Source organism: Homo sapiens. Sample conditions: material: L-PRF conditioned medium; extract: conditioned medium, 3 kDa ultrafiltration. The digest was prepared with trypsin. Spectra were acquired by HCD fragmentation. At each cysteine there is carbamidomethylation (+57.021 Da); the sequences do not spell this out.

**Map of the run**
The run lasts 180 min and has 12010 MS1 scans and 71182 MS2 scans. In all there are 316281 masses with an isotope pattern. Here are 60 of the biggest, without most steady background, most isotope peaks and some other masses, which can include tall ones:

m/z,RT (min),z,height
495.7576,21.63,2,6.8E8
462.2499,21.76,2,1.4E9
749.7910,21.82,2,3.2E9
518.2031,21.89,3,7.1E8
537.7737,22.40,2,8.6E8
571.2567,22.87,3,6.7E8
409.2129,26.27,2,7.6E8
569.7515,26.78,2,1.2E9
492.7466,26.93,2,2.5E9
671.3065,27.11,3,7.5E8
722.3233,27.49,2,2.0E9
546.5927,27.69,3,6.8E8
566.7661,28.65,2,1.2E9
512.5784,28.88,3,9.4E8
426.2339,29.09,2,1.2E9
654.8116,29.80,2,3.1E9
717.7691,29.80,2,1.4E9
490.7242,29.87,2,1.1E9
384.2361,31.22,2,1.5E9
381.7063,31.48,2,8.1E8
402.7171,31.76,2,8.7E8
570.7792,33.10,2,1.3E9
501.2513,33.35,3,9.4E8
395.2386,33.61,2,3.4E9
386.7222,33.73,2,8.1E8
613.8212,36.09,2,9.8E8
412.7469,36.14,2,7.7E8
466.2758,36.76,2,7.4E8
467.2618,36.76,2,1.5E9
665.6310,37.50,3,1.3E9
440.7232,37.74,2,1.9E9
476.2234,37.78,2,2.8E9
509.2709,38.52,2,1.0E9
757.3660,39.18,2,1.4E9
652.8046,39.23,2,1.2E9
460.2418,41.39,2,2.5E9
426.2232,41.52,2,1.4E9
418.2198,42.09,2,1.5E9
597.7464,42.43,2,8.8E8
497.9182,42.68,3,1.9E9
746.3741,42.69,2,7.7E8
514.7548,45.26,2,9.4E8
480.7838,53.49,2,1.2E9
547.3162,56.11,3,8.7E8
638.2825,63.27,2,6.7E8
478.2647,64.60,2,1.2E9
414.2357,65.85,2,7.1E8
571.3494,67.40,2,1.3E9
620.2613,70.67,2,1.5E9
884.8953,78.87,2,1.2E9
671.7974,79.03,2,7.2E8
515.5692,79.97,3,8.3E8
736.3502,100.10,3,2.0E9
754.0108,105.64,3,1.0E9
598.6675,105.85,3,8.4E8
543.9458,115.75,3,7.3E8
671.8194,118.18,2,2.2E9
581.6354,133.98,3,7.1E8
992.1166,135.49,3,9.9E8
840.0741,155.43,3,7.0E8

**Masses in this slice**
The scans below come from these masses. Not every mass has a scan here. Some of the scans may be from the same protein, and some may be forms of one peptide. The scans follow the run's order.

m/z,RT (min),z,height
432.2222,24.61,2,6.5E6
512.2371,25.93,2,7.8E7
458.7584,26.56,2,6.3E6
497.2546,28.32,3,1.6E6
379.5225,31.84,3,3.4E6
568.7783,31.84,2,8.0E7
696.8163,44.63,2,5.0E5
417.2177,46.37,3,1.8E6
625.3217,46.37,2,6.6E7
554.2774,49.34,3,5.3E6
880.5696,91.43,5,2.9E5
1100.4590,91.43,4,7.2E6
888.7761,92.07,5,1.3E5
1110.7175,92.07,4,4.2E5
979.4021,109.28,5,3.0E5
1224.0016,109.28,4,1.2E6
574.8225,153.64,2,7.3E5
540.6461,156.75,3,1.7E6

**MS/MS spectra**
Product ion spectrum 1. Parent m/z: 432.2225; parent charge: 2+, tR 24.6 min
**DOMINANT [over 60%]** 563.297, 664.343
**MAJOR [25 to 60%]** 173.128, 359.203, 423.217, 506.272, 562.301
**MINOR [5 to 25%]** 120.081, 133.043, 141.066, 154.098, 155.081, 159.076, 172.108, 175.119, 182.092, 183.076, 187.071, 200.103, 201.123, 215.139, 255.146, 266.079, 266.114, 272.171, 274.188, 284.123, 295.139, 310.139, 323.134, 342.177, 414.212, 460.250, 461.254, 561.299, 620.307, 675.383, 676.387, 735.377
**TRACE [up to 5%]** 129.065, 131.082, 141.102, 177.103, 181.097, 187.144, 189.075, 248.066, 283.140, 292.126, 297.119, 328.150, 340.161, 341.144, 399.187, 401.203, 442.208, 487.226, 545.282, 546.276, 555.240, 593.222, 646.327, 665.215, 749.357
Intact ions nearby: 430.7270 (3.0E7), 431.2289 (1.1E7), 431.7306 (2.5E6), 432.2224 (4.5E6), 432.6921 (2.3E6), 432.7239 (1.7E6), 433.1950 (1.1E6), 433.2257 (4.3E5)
Assignment: QATGFSPR
Estimated confidence: secure, 99%
Source protein: Immunoglobulin heavy constant mu (IGHM, P01871) (or a close relative)
Matched peaks: y1 at 175.119, y2 at 272.171, y3 at 359.203, y4 at 506.272, y5 at 563.297, y6 at 664.343, y7 at 735.377, b2 at 200.103, y2-NH3 at 255.146, y3-NH3 at 342.177, y5-H2O at 545.282, y6-H2O at 646.327, b2-H2O at 182.092, b2-NH3 at 183.076, b3-H2O at 283.140, b3-NH3 at 284.123, b4-H2O at 340.161, b4-NH3 at 341.144, b5-H2O at 487.226, a2 at 172.108, precursor-H2O++ at 423.217, internal-TG-CO at 131.082, internal-TG-H2O at 141.066, internal-TG at 159.076, imm. F at 120.081

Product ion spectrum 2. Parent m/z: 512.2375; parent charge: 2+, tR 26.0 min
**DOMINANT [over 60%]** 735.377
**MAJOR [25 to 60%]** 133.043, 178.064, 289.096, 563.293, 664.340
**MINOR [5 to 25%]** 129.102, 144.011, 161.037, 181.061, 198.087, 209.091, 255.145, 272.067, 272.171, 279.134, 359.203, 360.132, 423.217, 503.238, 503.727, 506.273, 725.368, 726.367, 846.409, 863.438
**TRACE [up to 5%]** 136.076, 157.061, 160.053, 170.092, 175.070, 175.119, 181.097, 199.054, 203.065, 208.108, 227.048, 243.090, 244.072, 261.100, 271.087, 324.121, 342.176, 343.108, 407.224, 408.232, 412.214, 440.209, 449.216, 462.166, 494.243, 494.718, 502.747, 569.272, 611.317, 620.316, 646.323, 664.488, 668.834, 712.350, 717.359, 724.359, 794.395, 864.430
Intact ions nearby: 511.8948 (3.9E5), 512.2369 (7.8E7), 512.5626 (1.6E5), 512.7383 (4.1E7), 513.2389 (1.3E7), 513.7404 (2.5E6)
Relative to scan 1, the neutral mass is about 160.03 Da heavier. Recurring here: that scan's y1, y2, y3, y4, y5, y6 and y7. Moved by the same mass: that scan's b2 to 360.132 (b3 here).
Assignment: CQATGFSPR
Estimated confidence: secure, 99%
Source protein: Immunoglobulin heavy constant mu (IGHM, P01871) (or a close relative)
Matched peaks: y1 at 175.119, y2 at 272.171, y3 at 359.203, y4 at 506.273, y5 at 563.293, y6 at 664.340, y7 at 735.377, y8 at 863.438, b2 at 289.096, b3 at 360.132, y2-NH3 at 255.145, y3-NH3 at 342.176, y6-H2O at 646.323, y8-NH3 at 846.409, y8-H2O++ at 423.217, b2-H2O at 271.087, b2-NH3 at 272.067, b3-NH3 at 343.108, a1 at 133.043, a2 at 261.100, precursor-NH3++ at 503.727

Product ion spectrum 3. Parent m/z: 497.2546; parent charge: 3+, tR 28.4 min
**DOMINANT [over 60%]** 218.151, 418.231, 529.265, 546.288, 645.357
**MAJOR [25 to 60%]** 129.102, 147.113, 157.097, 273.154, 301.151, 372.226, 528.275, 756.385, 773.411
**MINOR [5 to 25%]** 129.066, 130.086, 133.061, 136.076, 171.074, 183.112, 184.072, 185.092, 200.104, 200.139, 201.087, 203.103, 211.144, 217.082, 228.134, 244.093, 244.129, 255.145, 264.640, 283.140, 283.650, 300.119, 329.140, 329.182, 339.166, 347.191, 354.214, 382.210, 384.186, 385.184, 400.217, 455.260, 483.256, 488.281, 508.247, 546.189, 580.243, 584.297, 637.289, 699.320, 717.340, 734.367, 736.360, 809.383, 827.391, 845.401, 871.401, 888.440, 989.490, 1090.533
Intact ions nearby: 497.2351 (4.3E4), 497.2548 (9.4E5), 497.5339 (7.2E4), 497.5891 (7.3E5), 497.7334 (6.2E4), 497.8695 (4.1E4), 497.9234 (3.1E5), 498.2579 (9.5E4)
Assignment: VGSGVTTDQVQAEAK
Estimated confidence: secure, 99%
Source protein: Immunoglobulin heavy constant mu (IGHM, P01871) (or a close relative)
Matched peaks: y1 at 147.113, y2 at 218.151, y3 at 347.191, y4 at 418.231, y5 at 546.288, y6 at 645.357, y7 at 773.411, y8 at 888.440, y9 at 989.490, y10 at 1090.533, b2 at 157.097, b3 at 244.129, b4 at 301.151, b5 at 400.217, b8 at 717.340, b9 at 845.401, y1-NH3 at 130.086, y2-H2O at 200.139, y3-H2O at 329.182, y5-H2O at 528.275, y5-NH3 at 529.265, y5-H2O++ at 264.640, y7-NH3 at 756.385, b4-H2O at 283.140, b5-H2O at 382.210, b6-H2O at 483.256, b7-H2O at 584.297, b9-H2O at 827.391, a2 at 129.102, a4 at 273.154, a5 at 372.226, internal-TT-H2O at 185.092, internal-QA at 200.104, internal-AE at 201.087, internal-TT at 203.103, internal-TD at 217.082, internal-QV at 228.134, internal-DQ at 244.093

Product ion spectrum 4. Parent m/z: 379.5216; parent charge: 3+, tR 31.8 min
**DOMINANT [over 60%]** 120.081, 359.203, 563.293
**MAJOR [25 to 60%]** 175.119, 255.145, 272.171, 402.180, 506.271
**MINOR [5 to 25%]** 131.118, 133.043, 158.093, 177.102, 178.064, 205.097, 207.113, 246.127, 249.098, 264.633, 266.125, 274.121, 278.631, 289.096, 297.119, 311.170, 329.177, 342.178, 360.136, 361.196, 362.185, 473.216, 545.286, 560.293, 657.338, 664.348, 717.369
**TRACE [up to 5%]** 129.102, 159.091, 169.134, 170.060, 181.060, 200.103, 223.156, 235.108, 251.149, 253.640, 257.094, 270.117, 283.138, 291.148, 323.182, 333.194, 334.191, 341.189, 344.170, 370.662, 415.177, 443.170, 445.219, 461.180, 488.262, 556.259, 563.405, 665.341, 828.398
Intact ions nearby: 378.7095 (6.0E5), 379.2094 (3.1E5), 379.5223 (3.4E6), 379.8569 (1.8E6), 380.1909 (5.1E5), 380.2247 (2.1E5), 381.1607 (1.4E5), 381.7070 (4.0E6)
Compared with scan 2, the neutral mass is about 113.08 Da heavier. The peaks in common include that scan's y1, y2, y3, y4 and y5. Moved by the same mass: that scan's b2 to 402.180 (b3 here), b3 to 473.216 (b4 here).
Assignment: ICQATGFSPR
Estimated confidence: secure, 99%
Source protein: Immunoglobulin heavy constant mu (IGHM, P01871) (or a close relative)
Matched peaks: y1 at 175.119, y2 at 272.171, y3 at 359.203, y4 at 506.271, y4++ at 253.640, y5 at 563.293, b2 at 274.121, b3 at 402.180, b4 at 473.216, y1-NH3 at 158.093, y2-NH3 at 255.145, y3-H2O at 341.189, y3-NH3 at 342.178, y4-H2O at 488.262, y5-H2O at 545.286, y7-H2O at 717.369, b5-H2O at 556.259, a2 at 246.127, a4 at 445.219, internal-GF-CO at 177.102, internal-QA at 200.103, internal-GF at 205.097, internal-FS-CO at 207.113, internal-FS at 235.108, internal-CQ at 289.096, internal-CQA at 360.136, internal-CQAT at 461.180, imm. F at 120.081, imm. C(cam) at 133.043

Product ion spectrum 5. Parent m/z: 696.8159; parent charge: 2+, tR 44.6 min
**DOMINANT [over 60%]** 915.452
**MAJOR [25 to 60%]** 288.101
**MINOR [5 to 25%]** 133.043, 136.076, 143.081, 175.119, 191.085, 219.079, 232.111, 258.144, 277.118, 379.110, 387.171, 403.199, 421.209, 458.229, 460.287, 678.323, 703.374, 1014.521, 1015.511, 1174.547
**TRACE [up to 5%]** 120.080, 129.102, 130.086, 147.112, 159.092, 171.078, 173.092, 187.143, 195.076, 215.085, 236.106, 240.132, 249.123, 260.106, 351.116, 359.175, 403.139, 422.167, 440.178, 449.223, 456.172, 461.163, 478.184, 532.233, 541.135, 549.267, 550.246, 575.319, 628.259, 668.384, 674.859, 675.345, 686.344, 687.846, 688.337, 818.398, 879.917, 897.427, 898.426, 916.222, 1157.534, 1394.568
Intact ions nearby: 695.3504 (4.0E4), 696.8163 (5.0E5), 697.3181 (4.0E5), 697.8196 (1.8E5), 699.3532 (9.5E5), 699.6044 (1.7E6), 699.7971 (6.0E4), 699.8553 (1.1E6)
Assignment: SMCVPDQDTAIR
Estimated confidence: secure, 99%
Source protein: Immunoglobulin heavy constant mu (IGHM, P01871) (or a close relative)
Matched peaks: y1 at 175.119, y4 at 460.287, y5 at 575.319, y6 at 703.374, y7 at 818.398, y8 at 915.452, y8++ at 458.229, y9 at 1014.521, y10 at 1174.547, b2 at 219.079, b3 at 379.110, b4 at 478.184, y6-NH3 at 686.344, y8-NH3 at 898.426, y8-H2O++ at 449.223, y10-NH3 at 1157.534, a2 at 191.085, a3 at 351.116, internal-TA at 173.092, internal-CV-CO at 232.111, internal-CV at 260.106, internal-PDQD at 456.172, internal-PDQDTA at 628.259, imm. C(cam) at 133.043

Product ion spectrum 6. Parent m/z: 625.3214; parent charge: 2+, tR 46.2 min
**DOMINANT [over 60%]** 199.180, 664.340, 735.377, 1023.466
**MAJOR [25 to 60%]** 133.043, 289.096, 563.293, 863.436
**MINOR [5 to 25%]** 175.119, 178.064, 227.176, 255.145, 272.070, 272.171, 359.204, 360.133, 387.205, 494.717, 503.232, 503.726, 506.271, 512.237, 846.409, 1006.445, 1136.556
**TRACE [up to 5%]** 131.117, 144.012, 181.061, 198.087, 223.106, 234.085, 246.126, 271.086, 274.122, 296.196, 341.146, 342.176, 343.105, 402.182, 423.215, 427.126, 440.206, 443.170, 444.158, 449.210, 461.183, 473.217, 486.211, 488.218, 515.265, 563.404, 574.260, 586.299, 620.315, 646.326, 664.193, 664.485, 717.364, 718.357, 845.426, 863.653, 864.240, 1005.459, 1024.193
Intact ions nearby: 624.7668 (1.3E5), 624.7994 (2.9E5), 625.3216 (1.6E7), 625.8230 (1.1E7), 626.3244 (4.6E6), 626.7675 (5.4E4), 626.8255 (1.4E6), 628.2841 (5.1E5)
Against scan 4, this peptide measures about 113.09 Da heavier. Recurring here: that scan's y1, y2, y3, y4 and y5. Moved by the same mass: that scan's b2 to 387.205 (b3 here), b3 to 515.265 (b4 here), b4 to 586.299 (b5 here).
Assignment: LICQATGFSPR
Estimated confidence: secure, 99%
Source protein: Immunoglobulin heavy constant mu (IGHM, P01871) (or a close relative)
Matched peaks: y1 at 175.119, y2 at 272.171, y3 at 359.204, y4 at 506.271, y5 at 563.293, y6 at 664.340, y7 at 735.377, y8 at 863.436, y9 at 1023.466, y9++ at 512.237, y10 at 1136.556, b2 at 227.176, b3 at 387.205, b4 at 515.265, b5 at 586.299, y2-NH3 at 255.145, y3-NH3 at 342.176, y6-H2O at 646.326, y7-H2O at 717.364, y7-NH3 at 718.357, y8-H2O at 845.426, y8-NH3 at 846.409, y8-H2O++ at 423.215, y9-H2O at 1005.459, y9-NH3 at 1006.445, y9-H2O++ at 503.232, y9-NH3++ at 503.726, a2 at 199.180, internal-IC-CO at 246.126, internal-IC at 274.122, internal-CQ at 289.096, internal-CQA at 360.133, internal-ICQ at 402.182, internal-CQAT at 461.183, internal-ICQA at 473.217, imm. C(cam) at 133.043

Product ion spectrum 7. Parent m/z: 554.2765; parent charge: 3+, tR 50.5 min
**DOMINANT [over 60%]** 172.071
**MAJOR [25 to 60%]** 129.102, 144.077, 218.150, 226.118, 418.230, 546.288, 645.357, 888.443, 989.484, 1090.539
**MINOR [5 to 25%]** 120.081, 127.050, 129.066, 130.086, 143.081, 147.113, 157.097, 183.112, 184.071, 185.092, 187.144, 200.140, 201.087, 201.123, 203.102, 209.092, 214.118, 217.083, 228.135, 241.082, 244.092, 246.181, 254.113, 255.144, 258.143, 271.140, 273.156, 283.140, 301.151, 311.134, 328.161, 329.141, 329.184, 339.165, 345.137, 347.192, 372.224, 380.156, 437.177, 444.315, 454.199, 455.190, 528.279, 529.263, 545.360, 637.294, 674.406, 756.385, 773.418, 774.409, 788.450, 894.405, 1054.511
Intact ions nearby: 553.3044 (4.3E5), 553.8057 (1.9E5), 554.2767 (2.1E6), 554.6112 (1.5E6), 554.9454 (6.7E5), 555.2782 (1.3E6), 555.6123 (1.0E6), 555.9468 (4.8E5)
Against scan 3, the neutral mass is about 171.07 Da heavier. Recurring here: scan 3's y3, y4, y5, y6, y7, y8, y9 and y10. Moved by the same mass: that scan's b2 to 328.161 (b3 here).
Assignment: (+43.01)-QVGSGVTTDQVQAEAK
Estimated confidence: probable, 85%
Source protein: Immunoglobulin heavy constant mu (IGHM, P01871) (or a close relative)
Matched peaks: y1 at 147.113, y2 at 218.150, y3 at 347.192, y4 at 418.230, y5 at 546.288, y6 at 645.357, y7 at 773.418, y8 at 888.443, y9 at 989.484, y10 at 1090.539, b1 at 172.071, b2 at 271.140, b3 at 328.161, y1-H2O at 129.102, y1-NH3 at 130.086, y2-H2O at 200.140, y2-NH3 at 201.123, y3-H2O at 329.184, y5-H2O at 528.279, y5-NH3 at 529.263, y7-NH3 at 756.385, b2-NH3 at 254.113, b3-NH3 at 311.134, b5-NH3 at 455.190, a1 at 144.077, internal-VG at 157.097, internal-TT-H2O at 185.092, internal-AE at 201.087, internal-TT at 203.102, internal-TD at 217.083, internal-QV at 228.135, internal-DQ at 244.092, internal-GVT at 258.143, internal-VGSG at 301.151

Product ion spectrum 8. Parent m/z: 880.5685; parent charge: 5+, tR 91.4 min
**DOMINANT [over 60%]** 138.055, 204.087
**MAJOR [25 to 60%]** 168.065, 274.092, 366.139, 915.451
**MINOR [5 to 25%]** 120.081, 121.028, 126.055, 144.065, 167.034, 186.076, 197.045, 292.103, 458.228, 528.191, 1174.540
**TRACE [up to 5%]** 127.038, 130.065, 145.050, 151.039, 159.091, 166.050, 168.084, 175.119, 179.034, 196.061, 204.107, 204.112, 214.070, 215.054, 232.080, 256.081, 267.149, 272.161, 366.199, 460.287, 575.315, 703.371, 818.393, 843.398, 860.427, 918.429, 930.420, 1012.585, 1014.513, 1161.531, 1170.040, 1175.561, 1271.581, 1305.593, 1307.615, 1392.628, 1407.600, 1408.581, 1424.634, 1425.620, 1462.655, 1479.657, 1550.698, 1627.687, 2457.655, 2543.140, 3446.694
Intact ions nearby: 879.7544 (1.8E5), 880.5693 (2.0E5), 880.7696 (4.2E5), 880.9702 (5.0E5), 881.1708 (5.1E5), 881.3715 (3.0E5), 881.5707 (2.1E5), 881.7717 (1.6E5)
Assignment: GLTFQQNASSMCVPDQDTAIR with an N-glycan of about 2060 Da, composition not settled
Estimated confidence: probable, 90%
Source protein: Immunoglobulin heavy constant mu (IGHM, P01871) (or a close relative)
Matched peaks: y1 at 175.119, y4 at 460.287, y5 at 575.315, y6 at 703.371, y7 at 818.393, y8 at 915.451, y8++ at 458.228, y9 at 1014.513, y10 at 1174.540, y11 at 1305.593, y12 at 1392.628, y13 at 1479.657, y14 at 1550.698, b3 at 272.161, b8 at 860.427, b13 at 1424.634, b8-NH3 at 843.398, b9-NH3 at 930.420, b13-NH3 at 1407.600, oxonium HexNAc fragment at 138.055, oxonium HexNAc fragment at 144.065, oxonium HexNAc-2H2O at 168.065, oxonium HexNAc-H2O at 186.076, oxonium HexNAc at 204.087, oxonium NeuAc-H2O at 274.092, oxonium NeuAc at 292.103, oxonium HexHexNAc at 366.139, oxonium Hex2HexNAc at 528.191, Y0++ at 1170.040, Y1++ at 1271.581, imm. F at 120.081

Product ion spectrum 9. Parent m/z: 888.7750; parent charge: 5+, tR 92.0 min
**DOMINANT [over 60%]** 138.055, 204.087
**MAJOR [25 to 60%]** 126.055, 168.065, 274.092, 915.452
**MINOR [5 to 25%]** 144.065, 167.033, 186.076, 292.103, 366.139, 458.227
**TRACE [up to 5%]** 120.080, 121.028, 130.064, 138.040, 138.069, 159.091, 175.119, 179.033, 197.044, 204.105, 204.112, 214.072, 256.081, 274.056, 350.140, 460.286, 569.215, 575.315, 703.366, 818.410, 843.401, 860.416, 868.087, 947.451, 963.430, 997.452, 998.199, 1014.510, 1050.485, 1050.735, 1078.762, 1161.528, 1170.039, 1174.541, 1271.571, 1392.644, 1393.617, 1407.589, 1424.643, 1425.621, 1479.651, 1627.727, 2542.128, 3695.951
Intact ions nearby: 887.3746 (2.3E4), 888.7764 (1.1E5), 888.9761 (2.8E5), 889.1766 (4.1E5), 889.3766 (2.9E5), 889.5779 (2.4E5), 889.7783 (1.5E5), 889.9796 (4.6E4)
Assignment: GLTFQQNASSMCVPDQDTAIR carrying about 2101 Da of N-glycan of unsettled composition
Estimated confidence: probable, 90%
Source protein: Immunoglobulin heavy constant mu (IGHM, P01871) (or a close relative)
Matched peaks: y1 at 175.119, y4 at 460.286, y5 at 575.315, y6 at 703.366, y7 at 818.410, y8 at 915.452, y8++ at 458.227, y9 at 1014.510, y10 at 1174.541, y12 at 1392.644, y13 at 1479.651, b8 at 860.416, b9 at 947.451, b13 at 1424.643, b8-NH3 at 843.401, b13-NH3 at 1407.589, oxonium HexNAc fragment at 138.055, oxonium HexNAc fragment at 144.065, oxonium HexNAc-2H2O at 168.065, oxonium HexNAc-H2O at 186.076, oxonium HexNAc at 204.087, oxonium NeuAc-H2O at 274.092, oxonium NeuAc at 292.103, oxonium HexHexNAc at 366.139, Y0++ at 1170.039, Y1++ at 1271.571, Y1 at 2542.128, imm. F at 120.080

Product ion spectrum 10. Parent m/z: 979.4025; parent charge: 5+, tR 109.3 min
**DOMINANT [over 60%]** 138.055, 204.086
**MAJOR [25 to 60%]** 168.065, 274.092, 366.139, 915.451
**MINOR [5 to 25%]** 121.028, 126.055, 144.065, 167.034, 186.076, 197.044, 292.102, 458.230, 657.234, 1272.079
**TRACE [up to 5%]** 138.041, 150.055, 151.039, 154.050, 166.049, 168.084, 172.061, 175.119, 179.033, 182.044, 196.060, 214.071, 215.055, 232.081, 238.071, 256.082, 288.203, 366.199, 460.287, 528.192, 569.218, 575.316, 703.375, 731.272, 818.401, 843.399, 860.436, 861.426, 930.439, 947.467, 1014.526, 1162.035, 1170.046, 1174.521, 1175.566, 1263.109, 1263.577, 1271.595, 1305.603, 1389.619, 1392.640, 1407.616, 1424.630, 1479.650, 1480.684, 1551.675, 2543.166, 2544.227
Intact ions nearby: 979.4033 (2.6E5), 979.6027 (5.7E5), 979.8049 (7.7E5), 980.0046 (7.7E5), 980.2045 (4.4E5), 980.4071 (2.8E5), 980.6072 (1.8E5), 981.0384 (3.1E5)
Assignment: GLTFQQNASSMCVPDQDTAIR carrying about 2554 Da of N-glycan of unsettled composition
Estimated confidence: probable, 90%
Source protein: Immunoglobulin heavy constant mu (IGHM, P01871) (or a close relative)
Matched peaks: y1 at 175.119, y2 at 288.203, y4 at 460.287, y5 at 575.316, y6 at 703.375, y7 at 818.401, y8 at 915.451, y8++ at 458.230, y9 at 1014.526, y11 at 1305.603, y12 at 1392.640, y13 at 1479.650, b8 at 860.436, b9 at 947.467, b13 at 1424.630, b8-NH3 at 843.399, b9-NH3 at 930.439, b13-NH3 at 1407.616, oxonium HexNAc fragment at 138.055, oxonium HexNAc fragment at 144.065, oxonium HexNAc-2H2O at 168.065, oxonium HexNAc-H2O at 186.076, oxonium HexNAc at 204.086, oxonium NeuAc-H2O at 274.092, oxonium NeuAc at 292.102, oxonium HexHexNAc at 366.139, oxonium Hex2HexNAc at 528.192, oxonium HexHexNAcNeuAc at 657.234, Y0++ at 1170.046, Y1++ at 1271.595

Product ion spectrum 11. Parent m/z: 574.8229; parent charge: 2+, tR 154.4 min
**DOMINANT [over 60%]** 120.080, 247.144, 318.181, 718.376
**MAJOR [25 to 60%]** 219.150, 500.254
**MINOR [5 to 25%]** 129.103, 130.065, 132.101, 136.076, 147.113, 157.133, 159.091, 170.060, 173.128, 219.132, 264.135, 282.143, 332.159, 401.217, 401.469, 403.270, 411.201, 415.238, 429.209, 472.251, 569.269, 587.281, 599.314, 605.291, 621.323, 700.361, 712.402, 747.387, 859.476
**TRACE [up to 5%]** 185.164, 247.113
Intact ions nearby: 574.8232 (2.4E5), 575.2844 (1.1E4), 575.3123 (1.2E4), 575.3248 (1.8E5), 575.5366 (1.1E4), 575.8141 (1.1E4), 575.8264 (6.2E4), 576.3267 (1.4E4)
Assignment: VFAIPPSFASI
Estimated confidence: secure, 99%
Source protein: Immunoglobulin heavy constant mu (IGHM, P01871) (or a close relative)
Matched peaks: y1 at 132.101, y2 at 219.132, y6 at 621.323, y7 at 718.376, b2 at 247.144, b3 at 318.181, b7 at 712.402, b8 at 859.476, y7-H2O at 700.361, a2 at 219.150, internal-PPS-H2O at 264.135, internal-PPS at 282.143, internal-PSF at 332.159, internal-PPSFAS at 587.281, imm. F at 120.080

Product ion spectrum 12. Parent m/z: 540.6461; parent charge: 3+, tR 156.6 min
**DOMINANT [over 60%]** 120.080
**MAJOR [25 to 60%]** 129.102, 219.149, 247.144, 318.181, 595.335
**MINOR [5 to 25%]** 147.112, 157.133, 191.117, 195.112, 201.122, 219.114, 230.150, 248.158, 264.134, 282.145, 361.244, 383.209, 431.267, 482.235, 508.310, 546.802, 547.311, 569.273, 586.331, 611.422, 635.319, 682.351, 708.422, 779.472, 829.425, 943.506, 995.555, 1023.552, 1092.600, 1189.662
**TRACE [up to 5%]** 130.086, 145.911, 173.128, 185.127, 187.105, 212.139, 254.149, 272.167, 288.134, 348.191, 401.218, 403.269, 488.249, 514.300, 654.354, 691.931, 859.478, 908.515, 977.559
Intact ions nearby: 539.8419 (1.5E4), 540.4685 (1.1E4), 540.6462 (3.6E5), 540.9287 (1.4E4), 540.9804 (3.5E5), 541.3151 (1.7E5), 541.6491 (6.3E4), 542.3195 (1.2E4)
Relative to scan 11, this peptide measures about 471.29 Da heavier. Shared peaks include scan 11's b2 and b3. Moved by the same mass: scan 11's y6 to 1092.600 (y10 here), y7 to 1189.662 (y11 here).
Assignment: VFAIPPS(-18.01)FASIFLTK
Estimated confidence: favoured, 80%
Source protein: Immunoglobulin heavy constant mu (IGHM, P01871) (or a close relative), if the peptide is right
Matched peaks: y1 at 147.112, y2 at 248.158, y3 at 361.244, y4 at 508.310, y6 at 708.422, y7 at 779.472, y9 at 995.555, y10 at 1092.600, y10++ at 546.802, y11 at 1189.662, y11++ at 595.335, b2 at 247.144, b3 at 318.181, b4 at 431.267, y1-H2O at 129.102, y1-NH3 at 130.086, y2-H2O at 230.150, y8-H2O at 908.515, y9-H2O at 977.559, y11-H2O++ at 586.331, a2 at 219.149, a4 at 403.269, internal-AI-CO at 157.133, internal-SI-CO at 173.128, internal-AI at 185.127, internal-FA-CO at 191.117, internal-PP at 195.112, internal-SI at 201.122, internal-FA at 219.114, internal-PPS(-18.01) at 264.134, internal-S(-18.01)FA at 288.134, internal-SIF at 348.191, internal-PPS(-18.01)FA at 482.235, internal-PPS(-18.01)FAS at 569.273, imm. F at 120.080

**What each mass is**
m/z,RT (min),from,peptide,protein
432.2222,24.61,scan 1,QATGFSPR,IGHM (or a close relative)
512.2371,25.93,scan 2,CQATGFSPR,IGHM (or a close relative)
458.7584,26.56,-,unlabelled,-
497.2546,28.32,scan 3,VGSGVTTDQVQAEAK,IGHM (or a close relative)
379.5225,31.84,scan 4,ICQATGFSPR,IGHM (or a close relative)
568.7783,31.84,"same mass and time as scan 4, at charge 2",ICQATGFSPR,IGHM (or a close relative)
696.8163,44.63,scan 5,SMCVPDQDTAIR,IGHM (or a close relative)
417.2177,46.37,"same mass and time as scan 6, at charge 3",LICQATGFSPR,IGHM (or a close relative)
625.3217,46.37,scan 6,LICQATGFSPR,IGHM (or a close relative)
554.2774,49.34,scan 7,(+43.01)-QVGSGVTTDQVQAEAK,IGHM (or a close relative)
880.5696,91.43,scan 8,"GLTFQQNASSMCVPDQDTAIR, glycosylated (about 2060 Da of glycan, composition uncertain)",IGHM (or a close relative)
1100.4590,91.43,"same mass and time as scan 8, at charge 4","GLTFQQNASSMCVPDQDTAIR with an N-glycan of about 2060 Da, composition not settled",IGHM (or a close relative)
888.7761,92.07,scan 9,"GLTFQQNASSMCVPDQDTAIR, glycosylated (about 2101 Da of glycan, composition uncertain)",IGHM (or a close relative)
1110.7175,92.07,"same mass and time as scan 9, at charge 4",GLTFQQNASSMCVPDQDTAIR plus an N-glycan near 2101 Da; its composition is open,IGHM (or a close relative)
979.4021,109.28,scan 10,GLTFQQNASSMCVPDQDTAIR plus an N-glycan near 2554 Da; its composition is open,IGHM (or a close relative)
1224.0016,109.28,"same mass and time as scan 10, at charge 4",GLTFQQNASSMCVPDQDTAIR carrying about 2554 Da of N-glycan of unsettled composition,IGHM (or a close relative)
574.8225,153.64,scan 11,VFAIPPSFASI,IGHM (or a close relative)
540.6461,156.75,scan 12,VFAIPPS(-18.01)FASIFLTK (uncertain),"IGHM (or a close relative), if the peptide is right"

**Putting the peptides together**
- Scans 1, 2, 3, 4, 5, 6, 7, 8, 9, 10 and 11: 9 peptides of Immunoglobulin heavy constant mu (IGHM, P01871). These scans cover residues 132-142, 154-169 and 203-234 of its 474 residues. Each could also come from a close relative. Scan 12 may belong here too.